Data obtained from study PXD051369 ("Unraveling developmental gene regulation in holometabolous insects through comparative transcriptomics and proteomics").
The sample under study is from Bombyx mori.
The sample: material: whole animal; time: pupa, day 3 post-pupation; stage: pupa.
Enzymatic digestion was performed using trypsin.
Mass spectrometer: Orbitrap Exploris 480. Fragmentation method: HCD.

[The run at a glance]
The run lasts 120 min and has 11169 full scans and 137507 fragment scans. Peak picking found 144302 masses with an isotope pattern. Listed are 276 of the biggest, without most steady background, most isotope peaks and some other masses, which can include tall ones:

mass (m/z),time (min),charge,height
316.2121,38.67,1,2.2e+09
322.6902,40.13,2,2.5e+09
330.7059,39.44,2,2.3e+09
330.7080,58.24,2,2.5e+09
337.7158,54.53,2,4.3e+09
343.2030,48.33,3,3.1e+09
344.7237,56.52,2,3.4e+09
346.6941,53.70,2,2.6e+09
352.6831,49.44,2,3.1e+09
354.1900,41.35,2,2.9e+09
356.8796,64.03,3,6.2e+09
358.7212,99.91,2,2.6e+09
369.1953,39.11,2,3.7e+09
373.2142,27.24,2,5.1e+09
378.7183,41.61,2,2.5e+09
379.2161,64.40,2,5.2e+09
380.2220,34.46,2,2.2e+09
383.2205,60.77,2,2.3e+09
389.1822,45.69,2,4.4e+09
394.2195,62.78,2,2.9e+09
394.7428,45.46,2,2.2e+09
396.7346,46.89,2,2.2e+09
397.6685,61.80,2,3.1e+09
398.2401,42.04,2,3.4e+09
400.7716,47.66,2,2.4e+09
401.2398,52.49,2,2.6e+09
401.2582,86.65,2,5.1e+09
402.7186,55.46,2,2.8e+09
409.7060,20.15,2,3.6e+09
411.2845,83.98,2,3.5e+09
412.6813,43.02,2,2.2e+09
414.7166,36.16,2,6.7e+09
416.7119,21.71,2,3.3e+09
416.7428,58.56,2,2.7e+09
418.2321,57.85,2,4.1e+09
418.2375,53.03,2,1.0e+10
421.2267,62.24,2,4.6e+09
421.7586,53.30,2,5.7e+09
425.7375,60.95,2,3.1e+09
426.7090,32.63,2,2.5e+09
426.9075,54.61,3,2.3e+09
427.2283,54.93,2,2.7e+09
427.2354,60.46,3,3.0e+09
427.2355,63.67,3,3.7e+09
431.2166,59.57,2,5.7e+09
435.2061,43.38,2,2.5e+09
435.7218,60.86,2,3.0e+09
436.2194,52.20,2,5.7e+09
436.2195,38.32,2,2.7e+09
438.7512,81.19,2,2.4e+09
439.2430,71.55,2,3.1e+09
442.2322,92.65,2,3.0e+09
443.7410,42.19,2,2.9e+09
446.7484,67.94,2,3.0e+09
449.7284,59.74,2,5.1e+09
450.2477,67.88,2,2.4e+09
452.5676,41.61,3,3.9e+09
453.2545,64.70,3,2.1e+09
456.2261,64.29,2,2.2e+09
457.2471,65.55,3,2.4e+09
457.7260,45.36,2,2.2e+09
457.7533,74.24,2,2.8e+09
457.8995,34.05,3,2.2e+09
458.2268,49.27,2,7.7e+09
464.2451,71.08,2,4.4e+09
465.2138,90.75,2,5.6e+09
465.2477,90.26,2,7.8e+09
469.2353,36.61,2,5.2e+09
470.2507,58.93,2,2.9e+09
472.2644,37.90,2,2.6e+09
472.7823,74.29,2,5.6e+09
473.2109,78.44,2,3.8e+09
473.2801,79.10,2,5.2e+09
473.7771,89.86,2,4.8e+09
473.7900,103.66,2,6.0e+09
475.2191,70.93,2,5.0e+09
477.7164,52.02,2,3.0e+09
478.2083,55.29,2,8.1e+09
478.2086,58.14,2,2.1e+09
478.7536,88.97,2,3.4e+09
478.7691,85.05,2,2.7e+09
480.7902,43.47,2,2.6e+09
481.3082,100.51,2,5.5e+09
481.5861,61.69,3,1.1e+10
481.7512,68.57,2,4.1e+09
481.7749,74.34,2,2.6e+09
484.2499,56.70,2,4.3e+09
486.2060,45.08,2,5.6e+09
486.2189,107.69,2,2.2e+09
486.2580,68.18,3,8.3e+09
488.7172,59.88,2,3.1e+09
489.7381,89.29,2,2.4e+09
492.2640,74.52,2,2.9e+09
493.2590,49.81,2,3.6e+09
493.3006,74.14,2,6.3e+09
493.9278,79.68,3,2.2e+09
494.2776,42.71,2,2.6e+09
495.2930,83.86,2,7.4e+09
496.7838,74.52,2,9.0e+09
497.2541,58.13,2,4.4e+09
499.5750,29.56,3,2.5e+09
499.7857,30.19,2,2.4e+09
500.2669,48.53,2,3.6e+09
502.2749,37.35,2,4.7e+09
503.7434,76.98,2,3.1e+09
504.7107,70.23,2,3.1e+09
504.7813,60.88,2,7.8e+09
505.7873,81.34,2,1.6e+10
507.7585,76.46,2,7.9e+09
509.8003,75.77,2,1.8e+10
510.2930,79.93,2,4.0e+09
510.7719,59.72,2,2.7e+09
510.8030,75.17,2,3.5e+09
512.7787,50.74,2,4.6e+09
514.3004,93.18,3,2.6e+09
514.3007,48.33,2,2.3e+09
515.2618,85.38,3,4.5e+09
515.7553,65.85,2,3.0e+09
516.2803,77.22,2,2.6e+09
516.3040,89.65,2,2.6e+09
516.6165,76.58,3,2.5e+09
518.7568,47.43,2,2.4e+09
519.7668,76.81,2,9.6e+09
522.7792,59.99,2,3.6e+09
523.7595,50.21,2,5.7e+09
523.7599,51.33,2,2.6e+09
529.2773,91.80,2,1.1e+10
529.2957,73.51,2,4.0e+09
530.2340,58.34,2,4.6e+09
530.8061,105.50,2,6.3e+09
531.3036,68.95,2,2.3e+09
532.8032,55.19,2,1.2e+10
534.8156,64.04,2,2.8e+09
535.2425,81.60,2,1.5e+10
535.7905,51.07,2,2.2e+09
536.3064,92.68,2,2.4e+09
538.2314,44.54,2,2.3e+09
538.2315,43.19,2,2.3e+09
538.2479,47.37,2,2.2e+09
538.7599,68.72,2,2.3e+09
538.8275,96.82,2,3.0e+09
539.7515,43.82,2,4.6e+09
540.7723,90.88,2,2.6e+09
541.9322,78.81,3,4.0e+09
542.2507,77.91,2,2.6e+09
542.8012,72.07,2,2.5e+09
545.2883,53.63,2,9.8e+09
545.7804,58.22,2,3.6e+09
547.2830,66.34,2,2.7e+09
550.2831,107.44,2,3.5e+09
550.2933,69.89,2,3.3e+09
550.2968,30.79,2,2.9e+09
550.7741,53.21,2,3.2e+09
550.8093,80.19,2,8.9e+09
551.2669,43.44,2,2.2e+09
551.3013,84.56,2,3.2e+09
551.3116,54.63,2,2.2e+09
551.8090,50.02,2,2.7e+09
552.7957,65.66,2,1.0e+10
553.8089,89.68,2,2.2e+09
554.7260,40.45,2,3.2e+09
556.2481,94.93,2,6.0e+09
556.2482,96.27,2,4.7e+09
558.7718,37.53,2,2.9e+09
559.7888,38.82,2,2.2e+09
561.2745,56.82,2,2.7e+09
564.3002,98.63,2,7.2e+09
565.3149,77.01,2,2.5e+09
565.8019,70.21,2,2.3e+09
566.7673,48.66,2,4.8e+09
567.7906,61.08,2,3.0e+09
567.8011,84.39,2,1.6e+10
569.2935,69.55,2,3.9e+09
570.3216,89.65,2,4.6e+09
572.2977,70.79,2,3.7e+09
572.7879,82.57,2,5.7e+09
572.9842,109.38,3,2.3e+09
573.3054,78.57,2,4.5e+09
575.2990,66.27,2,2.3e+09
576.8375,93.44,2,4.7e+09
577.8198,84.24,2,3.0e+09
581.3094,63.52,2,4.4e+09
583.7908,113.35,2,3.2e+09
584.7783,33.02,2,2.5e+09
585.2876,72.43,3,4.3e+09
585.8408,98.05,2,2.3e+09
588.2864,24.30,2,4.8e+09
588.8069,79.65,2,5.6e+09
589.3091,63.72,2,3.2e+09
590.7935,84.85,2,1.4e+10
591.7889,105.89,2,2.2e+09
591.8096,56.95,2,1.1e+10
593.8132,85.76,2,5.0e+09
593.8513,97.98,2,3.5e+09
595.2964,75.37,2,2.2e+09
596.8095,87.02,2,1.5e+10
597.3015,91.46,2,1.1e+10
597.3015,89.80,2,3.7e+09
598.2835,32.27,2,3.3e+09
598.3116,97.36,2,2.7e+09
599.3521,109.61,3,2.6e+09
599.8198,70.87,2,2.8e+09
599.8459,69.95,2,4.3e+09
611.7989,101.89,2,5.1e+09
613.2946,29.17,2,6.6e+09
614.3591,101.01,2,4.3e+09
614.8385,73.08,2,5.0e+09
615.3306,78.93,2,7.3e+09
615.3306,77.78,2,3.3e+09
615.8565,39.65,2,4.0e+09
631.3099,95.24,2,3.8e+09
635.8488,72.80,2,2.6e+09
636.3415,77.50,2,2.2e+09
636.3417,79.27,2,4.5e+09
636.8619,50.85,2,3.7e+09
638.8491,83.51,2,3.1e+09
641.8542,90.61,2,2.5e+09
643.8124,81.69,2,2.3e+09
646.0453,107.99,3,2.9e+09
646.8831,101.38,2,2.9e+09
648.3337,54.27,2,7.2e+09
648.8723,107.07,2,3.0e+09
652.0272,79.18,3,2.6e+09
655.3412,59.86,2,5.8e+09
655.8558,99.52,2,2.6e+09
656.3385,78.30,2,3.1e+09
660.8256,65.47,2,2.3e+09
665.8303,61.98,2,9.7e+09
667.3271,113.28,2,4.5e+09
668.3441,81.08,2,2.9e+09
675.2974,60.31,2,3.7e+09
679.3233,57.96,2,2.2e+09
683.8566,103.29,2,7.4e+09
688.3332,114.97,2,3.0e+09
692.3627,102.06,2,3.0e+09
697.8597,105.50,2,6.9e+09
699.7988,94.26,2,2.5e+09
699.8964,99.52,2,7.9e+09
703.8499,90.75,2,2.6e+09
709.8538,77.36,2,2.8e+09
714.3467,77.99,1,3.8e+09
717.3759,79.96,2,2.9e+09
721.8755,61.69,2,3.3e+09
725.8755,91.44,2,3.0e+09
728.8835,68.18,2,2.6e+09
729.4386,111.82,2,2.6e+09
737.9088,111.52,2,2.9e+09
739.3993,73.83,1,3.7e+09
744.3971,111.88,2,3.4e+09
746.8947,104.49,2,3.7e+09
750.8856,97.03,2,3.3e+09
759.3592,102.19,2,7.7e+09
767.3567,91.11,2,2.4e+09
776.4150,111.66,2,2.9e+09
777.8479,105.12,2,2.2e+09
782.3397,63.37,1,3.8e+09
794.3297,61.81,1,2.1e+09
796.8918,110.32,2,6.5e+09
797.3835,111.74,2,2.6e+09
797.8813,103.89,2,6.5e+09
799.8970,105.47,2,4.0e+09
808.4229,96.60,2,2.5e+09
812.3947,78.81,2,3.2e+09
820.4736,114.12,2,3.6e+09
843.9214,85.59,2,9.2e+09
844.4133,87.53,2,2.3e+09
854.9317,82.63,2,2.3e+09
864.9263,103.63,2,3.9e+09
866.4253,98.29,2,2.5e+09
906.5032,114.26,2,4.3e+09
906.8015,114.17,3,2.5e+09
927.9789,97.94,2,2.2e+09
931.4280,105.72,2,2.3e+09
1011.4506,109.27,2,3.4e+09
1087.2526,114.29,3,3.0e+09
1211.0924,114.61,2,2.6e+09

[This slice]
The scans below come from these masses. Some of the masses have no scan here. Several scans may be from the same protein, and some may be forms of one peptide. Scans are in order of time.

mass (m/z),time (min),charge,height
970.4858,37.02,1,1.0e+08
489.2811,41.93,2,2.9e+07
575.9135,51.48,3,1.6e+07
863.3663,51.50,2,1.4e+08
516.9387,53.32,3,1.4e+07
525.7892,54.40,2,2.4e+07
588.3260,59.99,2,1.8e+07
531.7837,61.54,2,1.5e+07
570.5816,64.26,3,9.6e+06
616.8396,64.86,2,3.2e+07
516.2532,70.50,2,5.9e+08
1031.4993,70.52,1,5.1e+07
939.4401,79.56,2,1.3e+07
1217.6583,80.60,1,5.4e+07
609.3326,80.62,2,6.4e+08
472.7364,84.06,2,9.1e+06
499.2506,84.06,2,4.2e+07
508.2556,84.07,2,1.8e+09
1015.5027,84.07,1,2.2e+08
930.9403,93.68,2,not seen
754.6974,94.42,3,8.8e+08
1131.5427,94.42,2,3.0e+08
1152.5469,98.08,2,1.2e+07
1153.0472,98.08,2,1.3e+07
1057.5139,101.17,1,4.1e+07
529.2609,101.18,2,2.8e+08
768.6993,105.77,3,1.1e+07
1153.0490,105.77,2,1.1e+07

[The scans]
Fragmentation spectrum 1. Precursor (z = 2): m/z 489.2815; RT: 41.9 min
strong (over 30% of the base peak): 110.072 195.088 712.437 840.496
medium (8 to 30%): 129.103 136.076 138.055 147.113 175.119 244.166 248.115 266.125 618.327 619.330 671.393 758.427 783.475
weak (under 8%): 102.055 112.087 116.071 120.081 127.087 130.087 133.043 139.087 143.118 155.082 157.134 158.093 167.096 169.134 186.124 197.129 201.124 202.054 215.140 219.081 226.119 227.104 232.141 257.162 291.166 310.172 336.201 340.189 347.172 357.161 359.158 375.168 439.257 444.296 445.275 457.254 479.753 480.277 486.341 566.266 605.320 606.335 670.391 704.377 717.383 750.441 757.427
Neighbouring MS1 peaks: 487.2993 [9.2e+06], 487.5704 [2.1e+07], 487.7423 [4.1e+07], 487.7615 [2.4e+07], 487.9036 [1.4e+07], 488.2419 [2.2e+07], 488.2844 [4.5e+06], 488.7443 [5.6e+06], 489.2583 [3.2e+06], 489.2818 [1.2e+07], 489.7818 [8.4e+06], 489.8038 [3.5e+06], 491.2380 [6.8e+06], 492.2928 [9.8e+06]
Assignment: HGAPELVVR - 0.99
Annotation: 175.119 is y1, 486.341 is y4, 712.437 is y6, 783.475 is y7, 840.496 is y8, 195.088 is b2, 266.125 is b3, 704.377 is b7, 158.093 is y1-NH3, 257.162 is y2-NH3, 248.115 is b3-H2O, 167.096 is a2, 480.277 is precursor-H2O++, 226.119 is int. GAP, 227.104 is int. PE, 340.189 is int. PEL, 439.257 is int. PELV, 102.055 is Imm-E, 110.072 is Imm-H, 112.087 is Imm-R-NH3

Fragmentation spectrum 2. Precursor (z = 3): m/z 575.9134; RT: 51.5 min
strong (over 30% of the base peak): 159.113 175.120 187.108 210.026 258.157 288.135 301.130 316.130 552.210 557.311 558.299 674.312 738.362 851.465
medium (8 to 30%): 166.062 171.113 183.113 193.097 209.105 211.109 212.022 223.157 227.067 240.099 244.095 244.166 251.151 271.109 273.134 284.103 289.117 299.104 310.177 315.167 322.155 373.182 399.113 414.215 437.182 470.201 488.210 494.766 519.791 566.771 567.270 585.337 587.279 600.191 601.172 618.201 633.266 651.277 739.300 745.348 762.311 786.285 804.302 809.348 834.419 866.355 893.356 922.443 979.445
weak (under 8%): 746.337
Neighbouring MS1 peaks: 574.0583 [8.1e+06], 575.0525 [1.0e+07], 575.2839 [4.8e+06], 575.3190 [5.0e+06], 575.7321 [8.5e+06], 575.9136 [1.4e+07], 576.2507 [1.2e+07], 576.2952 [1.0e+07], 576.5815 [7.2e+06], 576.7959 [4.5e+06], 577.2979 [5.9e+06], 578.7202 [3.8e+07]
Assignment: SVQDN(deam)GSDLASVDDM(ox)R - 0.90
Annotation: 175.120 is y1, 322.155 is y2, 437.182 is y3, 552.210 is y4, 651.277 is y5, 809.348 is y7, 187.108 is b2, 315.167 is b3, 804.302 is b8, 258.157 is y2-CH4SO, 373.182 is y3-CH4SO, 488.210 is y4-CH4SO, 587.279 is y5-CH4SO, 633.266 is y5-H2O, 674.312 is y6-CH4SO, 745.348 is y7-CH4SO, 786.285 is b8-H2O, 159.113 is a2

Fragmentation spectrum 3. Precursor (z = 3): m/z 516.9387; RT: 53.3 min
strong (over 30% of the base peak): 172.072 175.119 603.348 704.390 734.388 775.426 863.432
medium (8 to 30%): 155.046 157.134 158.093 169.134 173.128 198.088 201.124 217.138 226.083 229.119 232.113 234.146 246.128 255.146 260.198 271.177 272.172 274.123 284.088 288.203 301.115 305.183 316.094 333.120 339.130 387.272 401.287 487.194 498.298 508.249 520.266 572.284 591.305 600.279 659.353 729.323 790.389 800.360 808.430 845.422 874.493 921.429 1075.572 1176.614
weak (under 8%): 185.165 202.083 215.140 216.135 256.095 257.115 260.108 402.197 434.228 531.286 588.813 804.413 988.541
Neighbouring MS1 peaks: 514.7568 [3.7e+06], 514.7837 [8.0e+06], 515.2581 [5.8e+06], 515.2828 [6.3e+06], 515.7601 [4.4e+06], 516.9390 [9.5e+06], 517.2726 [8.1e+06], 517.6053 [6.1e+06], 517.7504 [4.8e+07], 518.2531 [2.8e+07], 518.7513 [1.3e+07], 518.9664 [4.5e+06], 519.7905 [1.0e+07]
Assignment: LC(cam)VTSNVALAK(cam)C(cam)R - 0.90
Annotation: 175.119 is y1, 520.266 is y3, 591.305 is y4, 704.390 is y5, 775.426 is y6, 874.493 is y7, 988.541 is y8, 1075.572 is y9, 1176.614 is y10, 588.813 is y10++, 274.123 is b2, 845.422 is b8, 158.093 is y1-NH3, 246.128 is a2, 402.197 is int. VTSN

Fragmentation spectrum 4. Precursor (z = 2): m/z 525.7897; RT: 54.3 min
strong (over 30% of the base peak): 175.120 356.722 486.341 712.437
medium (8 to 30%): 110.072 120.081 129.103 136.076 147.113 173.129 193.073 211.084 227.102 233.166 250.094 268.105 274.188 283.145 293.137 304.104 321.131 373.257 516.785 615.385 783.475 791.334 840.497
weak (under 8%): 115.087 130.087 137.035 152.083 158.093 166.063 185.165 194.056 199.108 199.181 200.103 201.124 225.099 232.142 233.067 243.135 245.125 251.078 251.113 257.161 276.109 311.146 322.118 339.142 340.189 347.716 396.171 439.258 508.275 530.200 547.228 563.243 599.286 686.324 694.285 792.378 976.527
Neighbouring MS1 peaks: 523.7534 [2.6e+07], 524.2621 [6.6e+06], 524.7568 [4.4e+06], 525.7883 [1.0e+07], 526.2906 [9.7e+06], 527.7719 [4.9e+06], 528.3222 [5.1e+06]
Relative to scan 1, the neutral mass is about 73.02 Da heavier. The peaks in common include scan 1's y1, y4, y6, y7 and y8. Moved by the same mass: scan 1's b2 to 268.105 (b3 here), b3 to 339.142 (b4 here).
Assignment: GH(ox)GAPELVVR - 0.75
Annotation: 175.120 is y1, 274.188 is y2, 373.257 is y3, 486.341 is y4, 615.385 is y5, 712.437 is y6, 356.722 is y6++, 783.475 is y7, 840.497 is y8, 211.084 is b2, 268.105 is b3, 339.142 is b4, 158.093 is y1-NH3, 257.161 is y2-NH3, 347.716 is y6-H2O++, 976.527 is y9-NH3, 193.073 is b2-H2O, 250.094 is b3-H2O, 321.131 is b4-H2O, 547.228 is b6-H2O, 311.146 is a4, 516.785 is precursor-H2O++, 199.108 is int. PE-CO, 227.102 is int. PE, 243.135 is int. EL, 340.189 is int. PEL, 439.258 is int. PELV, 110.072 is Imm-H

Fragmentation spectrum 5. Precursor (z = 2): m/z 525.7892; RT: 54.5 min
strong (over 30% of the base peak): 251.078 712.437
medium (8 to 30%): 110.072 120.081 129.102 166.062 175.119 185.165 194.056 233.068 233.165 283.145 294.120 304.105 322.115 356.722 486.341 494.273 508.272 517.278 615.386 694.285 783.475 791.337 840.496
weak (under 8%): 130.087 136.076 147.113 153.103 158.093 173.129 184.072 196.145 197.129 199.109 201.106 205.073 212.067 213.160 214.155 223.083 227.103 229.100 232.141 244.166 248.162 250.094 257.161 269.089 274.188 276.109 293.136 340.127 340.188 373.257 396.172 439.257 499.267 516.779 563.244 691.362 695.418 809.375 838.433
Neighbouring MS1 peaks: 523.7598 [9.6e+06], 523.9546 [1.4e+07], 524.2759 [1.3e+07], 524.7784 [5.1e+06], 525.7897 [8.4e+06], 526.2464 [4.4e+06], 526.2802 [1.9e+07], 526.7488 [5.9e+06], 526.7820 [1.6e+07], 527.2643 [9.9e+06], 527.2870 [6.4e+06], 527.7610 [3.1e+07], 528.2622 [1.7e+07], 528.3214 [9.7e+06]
Relative to scan 1, the neutral mass is about 73.02 Da heavier. Shared peaks include scan 1's y1, y4, y6, y7 and y8.
Assignment: GH(ox)GAPELVVR - 0.75
Annotation: 175.119 is y1, 274.188 is y2, 373.257 is y3, 486.341 is y4, 615.386 is y5, 712.437 is y6, 356.722 is y6++, 783.475 is y7, 840.496 is y8, 158.093 is y1-NH3, 257.161 is y2-NH3, 695.418 is y6-NH3, 250.094 is b3-H2O, 516.779 is precursor-H2O++, 517.278 is precursor-NH3++, 340.188 is int. PEL, 439.257 is int. PELV, 110.072 is Imm-H

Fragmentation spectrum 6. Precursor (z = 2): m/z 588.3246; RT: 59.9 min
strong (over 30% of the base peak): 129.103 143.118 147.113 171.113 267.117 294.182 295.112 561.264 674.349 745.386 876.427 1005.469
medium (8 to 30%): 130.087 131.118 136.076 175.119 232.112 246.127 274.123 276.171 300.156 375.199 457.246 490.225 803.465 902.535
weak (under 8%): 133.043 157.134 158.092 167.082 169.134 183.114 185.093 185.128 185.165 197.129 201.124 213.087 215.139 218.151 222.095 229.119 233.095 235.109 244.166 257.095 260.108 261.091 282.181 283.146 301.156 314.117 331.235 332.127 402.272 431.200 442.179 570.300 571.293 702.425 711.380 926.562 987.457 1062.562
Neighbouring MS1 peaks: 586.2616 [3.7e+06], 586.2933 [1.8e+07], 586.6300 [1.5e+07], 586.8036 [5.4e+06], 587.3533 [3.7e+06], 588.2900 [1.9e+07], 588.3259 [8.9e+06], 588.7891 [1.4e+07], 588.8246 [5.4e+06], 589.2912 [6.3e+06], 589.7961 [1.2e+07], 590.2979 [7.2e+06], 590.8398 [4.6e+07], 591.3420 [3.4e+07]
Compared with scan 3, the neutral mass is about 373.16 Da lighter. Recurring here: that scan's b2. Moved by the same mass: scan 3's y4 to 218.151 (y2 here), y5 to 331.235 (y3 here), y6 to 402.272 (y4 here), y10 to 803.465 (y8 here).
Assignment: LC(cam)VTSNVALAK - 0.99
Annotation: 147.113 is y1, 218.151 is y2, 331.235 is y3, 402.272 is y4, 803.465 is y8, 902.535 is y9, 1062.562 is y10, 274.123 is b2, 129.103 is y1-H2O, 130.087 is y1-NH3, 201.124 is y2-NH3, 246.127 is a2, 133.043 is Imm-C(cam)
Probable second peptide in the scan: AVEMALADAER/2 at m/z 588.29, with 171.113 is b2, 175.119 is y1, 300.156 is b3, 375.199 is y3, 431.200 is b4, 490.225 is y4, 561.264 is y5, 674.349 is y6, 745.386 is y7, 876.427 is y8, 1005.469 is y9

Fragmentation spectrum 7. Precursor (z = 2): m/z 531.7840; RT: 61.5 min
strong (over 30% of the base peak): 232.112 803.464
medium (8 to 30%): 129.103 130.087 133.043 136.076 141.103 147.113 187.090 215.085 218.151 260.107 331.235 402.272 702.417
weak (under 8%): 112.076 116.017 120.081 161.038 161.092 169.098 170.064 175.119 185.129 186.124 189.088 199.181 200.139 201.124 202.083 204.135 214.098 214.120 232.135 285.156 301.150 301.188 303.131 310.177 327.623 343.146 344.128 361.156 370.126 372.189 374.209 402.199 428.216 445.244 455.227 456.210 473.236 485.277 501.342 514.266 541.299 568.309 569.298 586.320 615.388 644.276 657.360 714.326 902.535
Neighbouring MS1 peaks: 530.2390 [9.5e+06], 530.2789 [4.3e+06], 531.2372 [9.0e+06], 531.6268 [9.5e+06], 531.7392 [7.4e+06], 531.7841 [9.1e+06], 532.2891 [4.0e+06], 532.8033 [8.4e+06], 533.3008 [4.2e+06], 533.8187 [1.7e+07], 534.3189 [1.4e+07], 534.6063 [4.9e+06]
Relative to scan 6, the neutral mass is about 113.08 Da lighter. Recurring here: scan 6's y1, y2, y3, y4, y8 and y9.
Assignment: C(cam)VTSNVALAK - 0.99
Annotation: 147.113 is y1, 218.151 is y2, 331.235 is y3, 402.272 is y4, 501.342 is y5, 615.388 is y6, 702.417 is y7, 803.464 is y8, 902.535 is y9, 260.107 is b2, 361.156 is b3, 129.103 is y1-H2O, 130.087 is y1-NH3, 200.139 is y2-H2O, 201.124 is y2-NH3, 343.146 is b3-H2O, 644.276 is b6-NH3, 714.326 is b7-H2O, 133.043 is a1, 232.112 is a2, 161.092 is int. TS-CO, 185.129 is int. AL, 186.124 is int. NV-CO, 189.088 is int. TS, 202.083 is int. SN, 214.120 is int. NV, 285.156 is int. NVA, 301.150 is int. SNV, 303.131 is int. TSN, 372.189 is int. SNVA, 402.199 is int. VTSN

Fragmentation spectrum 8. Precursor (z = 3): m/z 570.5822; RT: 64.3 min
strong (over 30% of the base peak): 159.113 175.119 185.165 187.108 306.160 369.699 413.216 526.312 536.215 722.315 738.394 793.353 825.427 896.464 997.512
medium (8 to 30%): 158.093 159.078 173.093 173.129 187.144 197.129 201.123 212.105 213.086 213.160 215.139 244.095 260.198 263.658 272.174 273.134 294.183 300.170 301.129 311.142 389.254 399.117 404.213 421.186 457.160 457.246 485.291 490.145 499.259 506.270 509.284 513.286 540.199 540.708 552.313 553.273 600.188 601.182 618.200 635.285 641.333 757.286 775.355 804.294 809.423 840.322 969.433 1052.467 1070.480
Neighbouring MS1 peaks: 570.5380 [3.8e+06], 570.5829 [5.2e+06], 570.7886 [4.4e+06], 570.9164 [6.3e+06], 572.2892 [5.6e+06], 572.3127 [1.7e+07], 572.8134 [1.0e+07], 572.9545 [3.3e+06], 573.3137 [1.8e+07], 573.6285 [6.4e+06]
Relative to scan 2, the neutral mass is about 15.99 Da lighter. The peaks in common include that scan's b2 and y1. Moved by the same mass: that scan's y2 to 306.160, y3 to 421.186, y4 to 536.215, y5 to 635.285, y7 to 793.353.
Assignment: SVQDN(deam)GSDLASVDDMR - 0.85 / SVQ(deam)DNGSDLASVDDMR - 0.05
Annotation (best match): 175.119 is y1, 306.160 is y2, 421.186 is y3, 536.215 is y4, 635.285 is y5, 722.315 is y6, 793.353 is y7, 187.108 is b2, 158.093 is y1-NH3, 159.113 is a2

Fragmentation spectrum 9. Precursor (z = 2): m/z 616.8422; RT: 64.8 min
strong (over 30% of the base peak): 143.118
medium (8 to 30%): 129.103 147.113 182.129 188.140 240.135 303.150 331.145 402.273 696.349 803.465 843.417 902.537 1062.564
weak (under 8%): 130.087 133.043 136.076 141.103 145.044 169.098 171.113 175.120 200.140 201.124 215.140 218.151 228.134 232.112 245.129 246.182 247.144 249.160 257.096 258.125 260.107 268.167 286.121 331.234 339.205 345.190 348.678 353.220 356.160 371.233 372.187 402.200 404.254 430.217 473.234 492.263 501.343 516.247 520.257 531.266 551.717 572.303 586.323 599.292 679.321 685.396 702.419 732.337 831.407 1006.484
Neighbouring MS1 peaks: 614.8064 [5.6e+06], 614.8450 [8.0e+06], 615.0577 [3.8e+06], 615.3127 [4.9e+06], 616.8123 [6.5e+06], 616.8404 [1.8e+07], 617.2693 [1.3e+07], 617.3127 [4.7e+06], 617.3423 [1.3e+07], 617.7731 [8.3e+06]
Relative to scan 6, this peptide measures about 57.04 Da heavier. Recurring here: that scan's y1, y2, y3, y4, y8, y9 and y10.
Assignment: (cam)-LC(cam)VTSNVALAK - 0.90
Annotation: 147.113 is y1, 218.151 is y2, 331.234 is y3, 402.273 is y4, 501.343 is y5, 702.419 is y7, 803.465 is y8, 902.537 is y9, 1062.564 is y10, 171.113 is b1, 331.145 is b2, 430.217 is b3, 531.266 is b4, 732.337 is b6, 831.407 is b7, 129.103 is y1-H2O, 130.087 is y1-NH3, 200.140 is y2-H2O, 201.124 is y2-NH3, 685.396 is y7-NH3, 143.118 is a1, 303.150 is a2, 232.112 is int. C(cam)V-CO, 260.107 is int. C(cam)V, 372.187 is int. SNVA, 402.200 is int. VTSN, 133.043 is Imm-C(cam)

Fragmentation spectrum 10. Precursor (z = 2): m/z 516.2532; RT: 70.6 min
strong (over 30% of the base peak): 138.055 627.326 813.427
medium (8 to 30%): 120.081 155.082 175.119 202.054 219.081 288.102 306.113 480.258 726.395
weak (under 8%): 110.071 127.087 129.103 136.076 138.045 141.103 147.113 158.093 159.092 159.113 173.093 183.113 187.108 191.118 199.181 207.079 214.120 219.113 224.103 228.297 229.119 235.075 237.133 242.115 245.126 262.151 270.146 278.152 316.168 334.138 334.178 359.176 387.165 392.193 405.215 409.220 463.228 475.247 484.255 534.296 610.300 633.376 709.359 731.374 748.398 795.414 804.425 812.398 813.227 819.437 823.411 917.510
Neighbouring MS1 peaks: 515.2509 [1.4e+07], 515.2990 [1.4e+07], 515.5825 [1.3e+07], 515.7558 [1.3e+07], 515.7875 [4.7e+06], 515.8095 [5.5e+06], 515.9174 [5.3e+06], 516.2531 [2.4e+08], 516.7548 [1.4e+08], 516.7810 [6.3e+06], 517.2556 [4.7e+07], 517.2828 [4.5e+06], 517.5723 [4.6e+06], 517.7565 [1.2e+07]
Assignment: AM(ox)SVFAFSR - 0.99
Annotation: 175.119 is y1, 262.151 is y2, 409.220 is y3, 480.258 is y4, 627.326 is y5, 726.395 is y6, 813.427 is y7, 219.081 is b2, 306.113 is b3, 158.093 is y1-NH3, 245.126 is y2-NH3, 392.193 is y3-NH3, 463.228 is y4-NH3, 610.300 is y5-NH3, 795.414 is y7-H2O, 155.082 is b2-CH4SO, 242.115 is b3-CH4SO, 288.102 is b3-H2O, 484.255 is precursor-CH4SO++, 159.113 is int. SV-CO, 187.108 is int. SV, 191.118 is int. FA-CO, 207.079 is int. M(ox)S-CO, 219.113 is int. FA, 235.075 is int. M(ox)S, 316.168 is int. SVF-H2O, 334.178 is int. SVF, 405.215 is int. SVFA, 120.081 is Imm-F

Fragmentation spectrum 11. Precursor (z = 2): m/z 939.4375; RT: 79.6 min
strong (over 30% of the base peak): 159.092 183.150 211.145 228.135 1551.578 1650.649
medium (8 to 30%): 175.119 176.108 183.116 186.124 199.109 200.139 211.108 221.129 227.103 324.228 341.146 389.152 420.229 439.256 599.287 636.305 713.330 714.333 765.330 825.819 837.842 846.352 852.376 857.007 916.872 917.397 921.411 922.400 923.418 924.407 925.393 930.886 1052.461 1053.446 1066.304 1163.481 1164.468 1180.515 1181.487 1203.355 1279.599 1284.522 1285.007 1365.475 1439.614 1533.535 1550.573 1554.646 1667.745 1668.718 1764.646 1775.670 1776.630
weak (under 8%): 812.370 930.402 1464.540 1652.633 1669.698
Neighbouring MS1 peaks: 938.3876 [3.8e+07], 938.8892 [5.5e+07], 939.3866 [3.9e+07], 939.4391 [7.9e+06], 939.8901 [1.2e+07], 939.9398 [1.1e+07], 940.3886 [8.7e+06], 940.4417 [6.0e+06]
Assignment: PILDC(cam)VQEASETDC(cam)LK - 0.99
Annotation: 420.229 is y3, 636.305 is y5, 852.376 is y7, 923.418 is y8, 1052.461 is y9, 1180.515 is y10, 1279.599 is y11, 1439.614 is y12, 1554.646 is y13, 1667.745 is y14, 211.145 is b2, 324.228 is b3, 439.256 is b4, 599.287 is b5, 1163.481 is y10-NH3, 183.150 is a2, 389.152 is int. LDC(cam)

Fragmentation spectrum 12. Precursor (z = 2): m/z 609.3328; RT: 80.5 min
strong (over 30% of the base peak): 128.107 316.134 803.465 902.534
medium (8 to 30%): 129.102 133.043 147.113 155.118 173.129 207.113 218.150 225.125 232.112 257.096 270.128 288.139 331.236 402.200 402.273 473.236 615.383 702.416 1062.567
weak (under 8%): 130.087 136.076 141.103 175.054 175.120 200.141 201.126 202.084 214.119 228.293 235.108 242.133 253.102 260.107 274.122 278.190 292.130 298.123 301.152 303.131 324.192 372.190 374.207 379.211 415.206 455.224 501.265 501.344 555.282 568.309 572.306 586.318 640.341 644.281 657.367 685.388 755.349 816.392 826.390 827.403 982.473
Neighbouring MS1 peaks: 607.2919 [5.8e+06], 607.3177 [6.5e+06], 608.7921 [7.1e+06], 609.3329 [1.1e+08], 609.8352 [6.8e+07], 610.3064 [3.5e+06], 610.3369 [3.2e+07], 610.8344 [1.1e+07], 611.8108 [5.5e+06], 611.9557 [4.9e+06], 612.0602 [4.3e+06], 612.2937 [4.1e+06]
Against scan 9, the neutral mass is about 15.02 Da lighter. Shared peaks include that scan's y2, y3, y4, y5, y7, y8, y9 and y10. Moved by the same mass: scan 9's b2 to 316.134, b3 to 415.206, b7 to 816.392.
Assignment: (ac)-LC(cam)VTSNVALAK - 0.85
Annotation: 147.113 is y1, 218.150 is y2, 331.236 is y3, 402.273 is y4, 501.344 is y5, 615.383 is y6, 702.416 is y7, 803.465 is y8, 902.534 is y9, 1062.567 is y10, 316.134 is b2, 415.206 is b3, 816.392 is b7, 129.102 is y1-H2O, 130.087 is y1-NH3, 200.141 is y2-H2O, 201.126 is y2-NH3, 685.388 is y7-NH3, 298.123 is b2-H2O, 128.107 is a1, 288.139 is a2, 202.084 is int. SN, 214.119 is int. NV, 232.112 is int. C(cam)V-CO, 260.107 is int. C(cam)V, 301.152 is int. SNV, 303.131 is int. TSN, 372.190 is int. SNVA, 402.200 is int. VTSN, 133.043 is Imm-C(cam)

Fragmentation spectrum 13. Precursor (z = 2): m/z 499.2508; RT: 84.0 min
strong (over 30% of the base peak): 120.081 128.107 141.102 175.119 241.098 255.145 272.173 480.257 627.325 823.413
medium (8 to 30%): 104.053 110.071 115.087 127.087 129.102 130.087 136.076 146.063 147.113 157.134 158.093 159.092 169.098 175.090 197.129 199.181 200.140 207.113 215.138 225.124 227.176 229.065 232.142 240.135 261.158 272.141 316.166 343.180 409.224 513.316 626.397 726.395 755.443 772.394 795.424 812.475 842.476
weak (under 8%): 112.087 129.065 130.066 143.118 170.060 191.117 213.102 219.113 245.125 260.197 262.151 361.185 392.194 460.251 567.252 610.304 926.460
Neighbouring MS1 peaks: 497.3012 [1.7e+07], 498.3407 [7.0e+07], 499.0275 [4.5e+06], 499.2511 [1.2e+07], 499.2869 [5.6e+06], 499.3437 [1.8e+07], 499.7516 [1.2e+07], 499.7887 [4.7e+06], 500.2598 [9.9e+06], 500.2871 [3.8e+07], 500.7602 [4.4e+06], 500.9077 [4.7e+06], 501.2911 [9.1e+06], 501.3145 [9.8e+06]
Compared with scan 10, the neutral mass is about 34.00 Da lighter. Shared peaks include that scan's y1, y2, y3, y4, y5 and y6.
Assignment: AMS(-h2o)VFAFSR - 0.90
Annotation: 175.119 is y1, 262.151 is y2, 409.224 is y3, 480.257 is y4, 627.325 is y5, 726.395 is y6, 795.424 is y7, 926.460 is y8, 158.093 is y1-NH3, 245.125 is y2-NH3, 392.194 is y3-NH3, 610.304 is y5-NH3, 175.090 is a2, 316.166 is int. S(-h2o)VF, 104.053 is Imm-M, 112.087 is Imm-R-NH3, 120.081 is Imm-F

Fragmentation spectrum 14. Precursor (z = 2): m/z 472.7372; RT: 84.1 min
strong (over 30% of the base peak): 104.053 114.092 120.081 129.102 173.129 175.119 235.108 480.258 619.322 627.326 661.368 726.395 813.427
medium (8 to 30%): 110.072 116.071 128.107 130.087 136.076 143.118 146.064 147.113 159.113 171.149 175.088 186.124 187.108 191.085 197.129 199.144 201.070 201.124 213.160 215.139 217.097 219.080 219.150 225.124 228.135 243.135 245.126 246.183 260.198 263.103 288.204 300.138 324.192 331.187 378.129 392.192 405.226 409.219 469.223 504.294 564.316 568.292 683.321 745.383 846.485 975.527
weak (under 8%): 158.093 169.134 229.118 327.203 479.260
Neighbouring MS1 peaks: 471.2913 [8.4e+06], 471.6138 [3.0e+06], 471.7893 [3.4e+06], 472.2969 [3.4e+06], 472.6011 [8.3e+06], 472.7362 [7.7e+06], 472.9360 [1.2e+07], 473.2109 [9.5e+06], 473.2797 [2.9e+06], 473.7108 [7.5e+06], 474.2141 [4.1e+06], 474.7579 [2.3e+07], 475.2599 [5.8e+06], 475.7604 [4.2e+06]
Against scan 13, the neutral mass is about 53.03 Da lighter. The two peak together, so the shorter may have broken off the longer in the ion source. The peaks in common include scan 13's y1, y3, y4, y5 and y6.
Assignment: MSVFAFSR - 0.99
Annotation: 175.119 is y1, 409.219 is y3, 480.258 is y4, 627.326 is y5, 726.395 is y6, 813.427 is y7, 219.080 is b2, 683.321 is b6, 158.093 is y1-NH3, 245.126 is y2-NH3, 392.192 is y3-NH3, 201.070 is b2-H2O, 300.138 is b3-H2O, 191.085 is a2, 104.053 is Imm-M, 120.081 is Imm-F

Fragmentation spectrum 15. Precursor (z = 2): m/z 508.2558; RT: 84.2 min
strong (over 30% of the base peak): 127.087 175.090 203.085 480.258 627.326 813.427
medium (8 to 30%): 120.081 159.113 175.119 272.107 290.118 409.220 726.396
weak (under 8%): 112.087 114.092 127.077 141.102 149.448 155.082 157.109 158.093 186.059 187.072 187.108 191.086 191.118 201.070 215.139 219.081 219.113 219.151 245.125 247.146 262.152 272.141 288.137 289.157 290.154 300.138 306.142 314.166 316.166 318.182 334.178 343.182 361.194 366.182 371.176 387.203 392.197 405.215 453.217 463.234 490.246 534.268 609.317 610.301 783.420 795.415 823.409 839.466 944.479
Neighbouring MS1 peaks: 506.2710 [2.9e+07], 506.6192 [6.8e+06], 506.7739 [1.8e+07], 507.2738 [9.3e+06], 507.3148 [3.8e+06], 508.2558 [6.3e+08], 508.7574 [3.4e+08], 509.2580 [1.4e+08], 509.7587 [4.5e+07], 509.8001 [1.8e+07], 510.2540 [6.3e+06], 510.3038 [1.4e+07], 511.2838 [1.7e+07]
Compared with scan 10, this peptide measures about 15.99 Da lighter. Shared peaks include that scan's y1, y2, y3, y4, y5, y6 and y7. Shifted by that mass: that scan's b2 to 203.085, b3 to 290.118.
Assignment: AMSVFAFSR - 0.99
Annotation: 175.119 is y1, 262.152 is y2, 409.220 is y3, 480.258 is y4, 627.326 is y5, 314.166 is y5++, 726.396 is y6, 813.427 is y7, 203.085 is b2, 290.118 is b3, 157.109 is y1-H2O, 158.093 is y1-NH3, 245.125 is y2-NH3, 392.197 is y3-NH3, 463.234 is y4-NH3, 609.317 is y5-H2O, 610.301 is y5-NH3, 795.415 is y7-H2O, 272.107 is b3-H2O, 371.176 is b4-H2O, 175.090 is a2, 159.113 is int. SV-CO, 187.108 is int. SV, 191.086 is int. MS-CO, 191.118 is int. FA-CO, 201.070 is int. MS-H2O, 219.081 is int. MS, 219.113 is int. FA, 219.151 is int. VF-CO, 247.146 is int. VF, 316.166 is int. SVF-H2O, 318.182 is int. VFA, 334.178 is int. SVF, 366.182 is int. FAF, 405.215 is int. SVFA, 453.217 is int. FAFS, 112.087 is Imm-R-NH3, 120.081 is Imm-F

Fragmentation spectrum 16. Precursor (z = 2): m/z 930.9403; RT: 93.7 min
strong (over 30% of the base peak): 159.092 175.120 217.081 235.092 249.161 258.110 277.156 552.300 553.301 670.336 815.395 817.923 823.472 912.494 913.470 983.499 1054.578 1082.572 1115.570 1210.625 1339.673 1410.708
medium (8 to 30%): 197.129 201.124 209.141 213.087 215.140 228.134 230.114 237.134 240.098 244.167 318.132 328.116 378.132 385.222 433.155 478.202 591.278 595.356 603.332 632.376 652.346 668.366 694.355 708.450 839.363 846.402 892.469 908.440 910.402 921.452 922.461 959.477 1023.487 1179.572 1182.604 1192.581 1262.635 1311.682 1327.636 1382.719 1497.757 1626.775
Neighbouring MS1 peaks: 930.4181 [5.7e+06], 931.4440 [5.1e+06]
Assignment: DIRPILDC(cam)VQEASETD - 0.99
Annotation: 235.092 is y2, 385.222 is b3, 595.356 is b5, 708.450 is b6, 823.472 is b7, 983.499 is b8, 1082.572 is b9, 1210.625 is b10, 1339.673 is b11, 670.336 is b11++, 1410.708 is b12, 1497.757 is b13, 1626.775 is b14, 217.081 is y2-H2O, 433.155 is y4-H2O, 201.124 is a2, 1054.578 is a9, 1311.682 is a11, 1382.719 is a12, 318.132 is int. SET

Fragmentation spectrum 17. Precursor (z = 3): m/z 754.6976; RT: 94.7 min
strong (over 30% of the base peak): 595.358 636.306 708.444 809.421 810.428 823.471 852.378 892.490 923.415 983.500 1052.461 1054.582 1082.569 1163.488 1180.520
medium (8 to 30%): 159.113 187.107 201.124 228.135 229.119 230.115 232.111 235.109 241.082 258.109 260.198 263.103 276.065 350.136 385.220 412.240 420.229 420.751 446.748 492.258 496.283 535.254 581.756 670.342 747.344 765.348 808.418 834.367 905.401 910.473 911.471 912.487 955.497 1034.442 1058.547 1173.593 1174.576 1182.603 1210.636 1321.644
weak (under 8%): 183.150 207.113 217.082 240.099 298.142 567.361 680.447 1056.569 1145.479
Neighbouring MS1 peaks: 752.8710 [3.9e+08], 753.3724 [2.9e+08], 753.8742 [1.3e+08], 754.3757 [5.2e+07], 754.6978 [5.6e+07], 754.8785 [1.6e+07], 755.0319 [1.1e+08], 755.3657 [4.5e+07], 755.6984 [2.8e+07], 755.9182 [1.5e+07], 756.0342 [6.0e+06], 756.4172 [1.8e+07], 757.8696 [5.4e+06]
Relative to scan 11, this peptide measures about 384.21 Da heavier. The peaks in common include scan 11's y3, y5, y7, y8, y9 and y10. Moved by the same mass: scan 11's b2 to 595.358 (b5 here), b3 to 708.444 (b6 here), b4 to 823.471 (b7 here), b5 to 983.500 (b8 here).
Assignment: DIRPILDC(cam)VQEASETDC(cam)LK - 0.99
Annotation: 260.198 is y2, 420.229 is y3, 535.254 is y4, 636.306 is y5, 765.348 is y6, 852.378 is y7, 923.415 is y8, 1052.461 is y9, 1180.520 is y10, 834.367 is y14++, 229.119 is b2, 385.220 is b3, 595.358 is b5, 708.444 is b6, 823.471 is b7, 412.240 is b7++, 983.500 is b8, 492.258 is b8++, 1082.569 is b9, 1210.636 is b10, 670.342 is b11++, 747.344 is y6-H2O, 905.401 is y8-H2O, 1034.442 is y9-H2O, 1163.488 is y10-NH3, 581.756 is y10-H2O++, 201.124 is a2, 567.361 is a5, 680.447 is a6, 1054.582 is a9, 217.082 is int. SE, 228.135 is int. VQ, 230.115 is int. QE-CO, 240.099 is int. QE-H2O, 258.109 is int. QE, 276.065 is int. DC(cam)

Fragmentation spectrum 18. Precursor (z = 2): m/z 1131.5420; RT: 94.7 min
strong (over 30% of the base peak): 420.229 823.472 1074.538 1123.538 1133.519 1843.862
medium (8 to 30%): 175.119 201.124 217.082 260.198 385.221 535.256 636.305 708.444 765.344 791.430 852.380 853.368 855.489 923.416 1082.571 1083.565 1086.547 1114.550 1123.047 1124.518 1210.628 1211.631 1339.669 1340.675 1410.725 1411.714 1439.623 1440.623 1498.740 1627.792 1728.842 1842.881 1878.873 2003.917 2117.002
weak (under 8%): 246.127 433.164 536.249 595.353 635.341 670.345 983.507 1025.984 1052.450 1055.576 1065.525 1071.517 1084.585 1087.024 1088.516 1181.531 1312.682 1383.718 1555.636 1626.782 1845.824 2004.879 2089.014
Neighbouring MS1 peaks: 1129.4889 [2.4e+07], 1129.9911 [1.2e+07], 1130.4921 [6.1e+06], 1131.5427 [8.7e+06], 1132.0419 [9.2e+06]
Same neutral mass as scan 17, in a different charge state and at about the same time. Shared peaks include that scan's y2, y3, y4, y5, y6, y7, y8 and y9.
Assignment: DIRPILDC(cam)VQEASETDC(cam)LK - 0.99
Annotation: 260.198 is y2, 420.229 is y3, 535.256 is y4, 636.305 is y5, 765.344 is y6, 852.380 is y7, 923.416 is y8, 1052.450 is y9, 1439.623 is y12, 385.221 is b3, 595.353 is b5, 708.444 is b6, 823.472 is b7, 983.507 is b8, 1082.571 is b9, 1210.628 is b10, 1339.669 is b11, 670.345 is b11++, 1410.725 is b12, 1626.782 is b14, 1842.881 is b16, 201.124 is a2, 1123.047 is precursor-NH3++, 1083.565 is b9 isotope, 1211.631 is b10 isotope

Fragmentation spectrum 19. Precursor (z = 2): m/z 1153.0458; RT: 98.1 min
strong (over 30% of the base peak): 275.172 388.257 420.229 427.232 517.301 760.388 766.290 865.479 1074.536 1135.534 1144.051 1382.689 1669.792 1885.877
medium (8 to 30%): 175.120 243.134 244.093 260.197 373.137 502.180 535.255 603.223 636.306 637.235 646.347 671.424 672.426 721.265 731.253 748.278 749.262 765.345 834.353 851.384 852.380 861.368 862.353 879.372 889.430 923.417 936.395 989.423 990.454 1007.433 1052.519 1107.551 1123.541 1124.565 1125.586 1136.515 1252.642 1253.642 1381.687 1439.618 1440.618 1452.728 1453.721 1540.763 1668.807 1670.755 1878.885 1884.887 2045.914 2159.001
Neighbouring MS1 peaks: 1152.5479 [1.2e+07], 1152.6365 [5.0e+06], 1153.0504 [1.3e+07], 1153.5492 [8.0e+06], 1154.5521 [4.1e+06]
Assignment: no reliable match

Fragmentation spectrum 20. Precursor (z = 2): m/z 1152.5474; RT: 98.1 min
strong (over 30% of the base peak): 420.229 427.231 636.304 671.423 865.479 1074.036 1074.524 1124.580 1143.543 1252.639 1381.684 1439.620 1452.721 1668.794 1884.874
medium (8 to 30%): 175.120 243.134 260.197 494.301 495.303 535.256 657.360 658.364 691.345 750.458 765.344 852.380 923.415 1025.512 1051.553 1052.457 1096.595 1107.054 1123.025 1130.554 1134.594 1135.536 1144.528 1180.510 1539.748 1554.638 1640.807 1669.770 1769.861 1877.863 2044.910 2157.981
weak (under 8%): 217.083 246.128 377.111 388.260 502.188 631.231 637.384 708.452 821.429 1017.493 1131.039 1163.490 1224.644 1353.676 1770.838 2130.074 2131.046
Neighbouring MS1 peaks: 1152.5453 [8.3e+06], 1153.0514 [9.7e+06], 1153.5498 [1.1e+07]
Against scan 17, this peptide measures about 42.01 Da heavier. Recurring here: that scan's y3, y4, y5, y6, y7, y8, y9 and y10. Shifted by that mass: that scan's b3 to 427.231, b6 to 750.458, b7 to 865.479, b8 to 1025.512, b9 to 1124.580.
Assignment: (ac)-DIRPILDC(cam)VQEASETDC(cam)LK - 0.70
Annotation: 260.197 is y2, 420.229 is y3, 535.256 is y4, 636.304 is y5, 765.344 is y6, 852.380 is y7, 923.415 is y8, 1052.457 is y9, 1180.510 is y10, 1439.620 is y12, 1554.638 is y13, 1877.863 is y16, 1017.493 is y17++, 1074.036 is y18++, 427.231 is b3, 750.458 is b6, 865.479 is b7, 1025.512 is b8, 1124.580 is b9, 1252.639 is b10, 1381.684 is b11, 691.345 is b11++, 1452.721 is b12, 1539.748 is b13, 1668.794 is b14, 1769.861 is b15, 1884.874 is b16, 2044.910 is b17, 2157.981 is b18, 1163.490 is y10-NH3, 243.134 is a2, 1224.644 is a10, 1640.807 is a14, 1143.543 is precursor-H2O++, 217.083 is int. SE, 377.111 is int. TDC(cam)

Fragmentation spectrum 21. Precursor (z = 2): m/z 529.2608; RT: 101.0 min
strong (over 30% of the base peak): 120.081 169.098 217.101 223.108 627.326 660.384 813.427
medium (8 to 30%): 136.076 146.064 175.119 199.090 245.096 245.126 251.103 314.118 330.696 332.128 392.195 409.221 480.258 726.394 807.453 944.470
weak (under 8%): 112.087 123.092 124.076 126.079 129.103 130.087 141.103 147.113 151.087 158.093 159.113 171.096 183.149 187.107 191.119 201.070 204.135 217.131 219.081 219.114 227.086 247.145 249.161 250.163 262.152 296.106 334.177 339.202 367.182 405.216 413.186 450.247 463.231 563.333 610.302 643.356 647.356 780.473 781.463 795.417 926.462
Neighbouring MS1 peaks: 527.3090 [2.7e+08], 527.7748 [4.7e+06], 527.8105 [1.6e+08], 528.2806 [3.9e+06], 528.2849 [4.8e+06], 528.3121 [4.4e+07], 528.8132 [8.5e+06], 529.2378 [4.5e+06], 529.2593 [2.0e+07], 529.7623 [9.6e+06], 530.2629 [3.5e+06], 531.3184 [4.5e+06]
Against scan 15, this peptide measures about 42.01 Da heavier. Shared peaks include scan 15's y1, y2, y3, y4, y5, y6 and y7. Shifted by that mass: that scan's b2 to 245.096, b3 to 332.128.
Assignment: (ac)-AMSVFAFSR - 0.85
Annotation: 175.119 is y1, 262.152 is y2, 409.221 is y3, 480.258 is y4, 627.326 is y5, 726.394 is y6, 813.427 is y7, 944.470 is y8, 245.096 is b2, 332.128 is b3, 158.093 is y1-NH3, 245.126 is y2-NH3, 392.195 is y3-NH3, 463.231 is y4-NH3, 610.302 is y5-NH3, 795.417 is y7-H2O, 926.462 is y8-H2O, 227.086 is b2-H2O, 314.118 is b3-H2O, 413.186 is b4-H2O, 217.101 is a2, 159.113 is int. SV-CO, 169.098 is int. SV-H2O, 187.107 is int. SV, 191.119 is int. FA-CO, 201.070 is int. MS-H2O, 219.081 is int. MS, 219.114 is int. FA, 247.145 is int. VF, 334.177 is int. SVF, 405.216 is int. SVFA, 112.087 is Imm-R-NH3, 120.081 is Imm-F

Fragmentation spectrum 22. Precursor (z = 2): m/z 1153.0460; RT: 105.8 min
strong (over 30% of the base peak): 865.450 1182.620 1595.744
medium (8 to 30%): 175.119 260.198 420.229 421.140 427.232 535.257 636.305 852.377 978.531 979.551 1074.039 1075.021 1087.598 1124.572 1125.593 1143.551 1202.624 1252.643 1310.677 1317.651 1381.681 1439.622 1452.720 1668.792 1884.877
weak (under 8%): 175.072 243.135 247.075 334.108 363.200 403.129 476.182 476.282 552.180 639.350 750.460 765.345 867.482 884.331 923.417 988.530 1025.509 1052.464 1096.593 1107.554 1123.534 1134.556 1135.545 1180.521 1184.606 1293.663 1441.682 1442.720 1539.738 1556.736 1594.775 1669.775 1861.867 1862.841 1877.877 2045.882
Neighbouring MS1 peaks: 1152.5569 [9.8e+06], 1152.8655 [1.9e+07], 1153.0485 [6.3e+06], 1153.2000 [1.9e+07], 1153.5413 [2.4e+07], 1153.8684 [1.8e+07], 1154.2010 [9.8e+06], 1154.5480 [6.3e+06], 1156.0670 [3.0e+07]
Relative to scan 17, this peptide measures about 43.01 Da heavier. Recurring here: that scan's y3, y4, y5, y6, y7, y8, y9 and y10. Shifted by that mass: that scan's b9 to 1125.593.
Assignment: (carb)-DIRPILDC(cam)VQEASETDC(cam)LK - 0.85
Annotation: 260.198 is y2, 420.229 is y3, 535.257 is y4, 636.305 is y5, 765.345 is y6, 852.377 is y7, 923.417 is y8, 1052.464 is y9, 1180.521 is y10, 1439.622 is y12, 1877.877 is y16, 1074.039 is y18++, 1125.593 is b9, 1669.775 is b14, 2045.882 is b17, 1107.554 is b9-H2O

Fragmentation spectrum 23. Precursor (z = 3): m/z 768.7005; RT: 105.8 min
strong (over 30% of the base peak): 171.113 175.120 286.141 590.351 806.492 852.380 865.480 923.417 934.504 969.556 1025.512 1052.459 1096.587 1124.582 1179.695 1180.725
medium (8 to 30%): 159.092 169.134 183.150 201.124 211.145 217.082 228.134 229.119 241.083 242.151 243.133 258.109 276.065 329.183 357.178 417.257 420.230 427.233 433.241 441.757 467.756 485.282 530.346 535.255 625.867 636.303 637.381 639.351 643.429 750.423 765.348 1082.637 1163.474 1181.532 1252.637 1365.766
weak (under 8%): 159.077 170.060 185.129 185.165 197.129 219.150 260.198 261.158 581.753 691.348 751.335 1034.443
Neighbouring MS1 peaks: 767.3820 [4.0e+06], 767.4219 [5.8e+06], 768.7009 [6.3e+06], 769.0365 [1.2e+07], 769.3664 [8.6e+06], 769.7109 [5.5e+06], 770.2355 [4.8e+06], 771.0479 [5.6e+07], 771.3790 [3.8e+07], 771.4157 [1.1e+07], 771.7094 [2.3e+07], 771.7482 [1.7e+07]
Assignment: none found

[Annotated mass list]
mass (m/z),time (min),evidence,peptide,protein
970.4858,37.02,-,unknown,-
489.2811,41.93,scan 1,HGAPELVVR,Transferrin (O97158)
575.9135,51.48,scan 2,SVQDN(deam)GSDLASVDDM(ox)R,Transferrin (O97158)
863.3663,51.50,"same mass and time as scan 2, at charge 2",SVQDN(deam)GSDLASVDDM(ox)R,Transferrin (O97158)
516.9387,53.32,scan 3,LC(cam)VTSNVALAK(cam)C(cam)R,Transferrin (O97158)
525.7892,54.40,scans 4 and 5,GH(ox)GAPELVVR (uncertain),"Transferrin (O97158), if the peptide is right"
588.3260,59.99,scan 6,LC(cam)VTSNVALAK,Transferrin (O97158)
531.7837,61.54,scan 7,C(cam)VTSNVALAK,Transferrin (O97158)
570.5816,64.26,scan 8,SVQDN(deam)GSDLASVDDMR,Transferrin (O97158)
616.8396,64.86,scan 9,(cam)-LC(cam)VTSNVALAK,Transferrin (O97158)
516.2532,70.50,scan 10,AM(ox)SVFAFSR,Transferrin (O97158)
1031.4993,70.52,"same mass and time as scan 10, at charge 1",AM(ox)SVFAFSR,Transferrin (O97158)
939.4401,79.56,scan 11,PILDC(cam)VQEASETDC(cam)LK,Transferrin (O97158)
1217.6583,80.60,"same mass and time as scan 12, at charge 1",(ac)-LC(cam)VTSNVALAK,Transferrin (O97158)
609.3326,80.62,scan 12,(ac)-LC(cam)VTSNVALAK,Transferrin (O97158)
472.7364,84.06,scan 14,MSVFAFSR,Transferrin (O97158)
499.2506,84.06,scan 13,AMS(-h2o)VFAFSR,Transferrin (O97158)
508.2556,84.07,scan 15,AMSVFAFSR,Transferrin (O97158)
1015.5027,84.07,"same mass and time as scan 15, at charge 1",AMSVFAFSR,Transferrin (O97158)
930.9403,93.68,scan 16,DIRPILDC(cam)VQEASETD,Transferrin (O97158)
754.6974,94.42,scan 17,DIRPILDC(cam)VQEASETDC(cam)LK,Transferrin (O97158)
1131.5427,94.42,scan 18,DIRPILDC(cam)VQEASETDC(cam)LK,Transferrin (O97158)
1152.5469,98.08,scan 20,(ac)-DIRPILDC(cam)VQEASETDC(cam)LK (uncertain),"Transferrin (O97158), if the peptide is right"
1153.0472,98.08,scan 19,unknown,-
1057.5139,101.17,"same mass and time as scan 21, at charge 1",(ac)-AMSVFAFSR,Transferrin (O97158)
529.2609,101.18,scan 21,(ac)-AMSVFAFSR,Transferrin (O97158)
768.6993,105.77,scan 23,unknown,-
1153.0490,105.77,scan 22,(carb)-DIRPILDC(cam)VQEASETDC(cam)LK,Transferrin (O97158)

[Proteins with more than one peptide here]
- Scans 1, 2, 3, 6, 7, 8, 9, 10, 11, 12, 13, 14, 15, 16, 17, 18, 21 and 22: 10 peptides of Transferrin (692564, O97158). These scans cover residues 364-429 of its 681 residues. Scans 4, 5 and 20 may belong here too.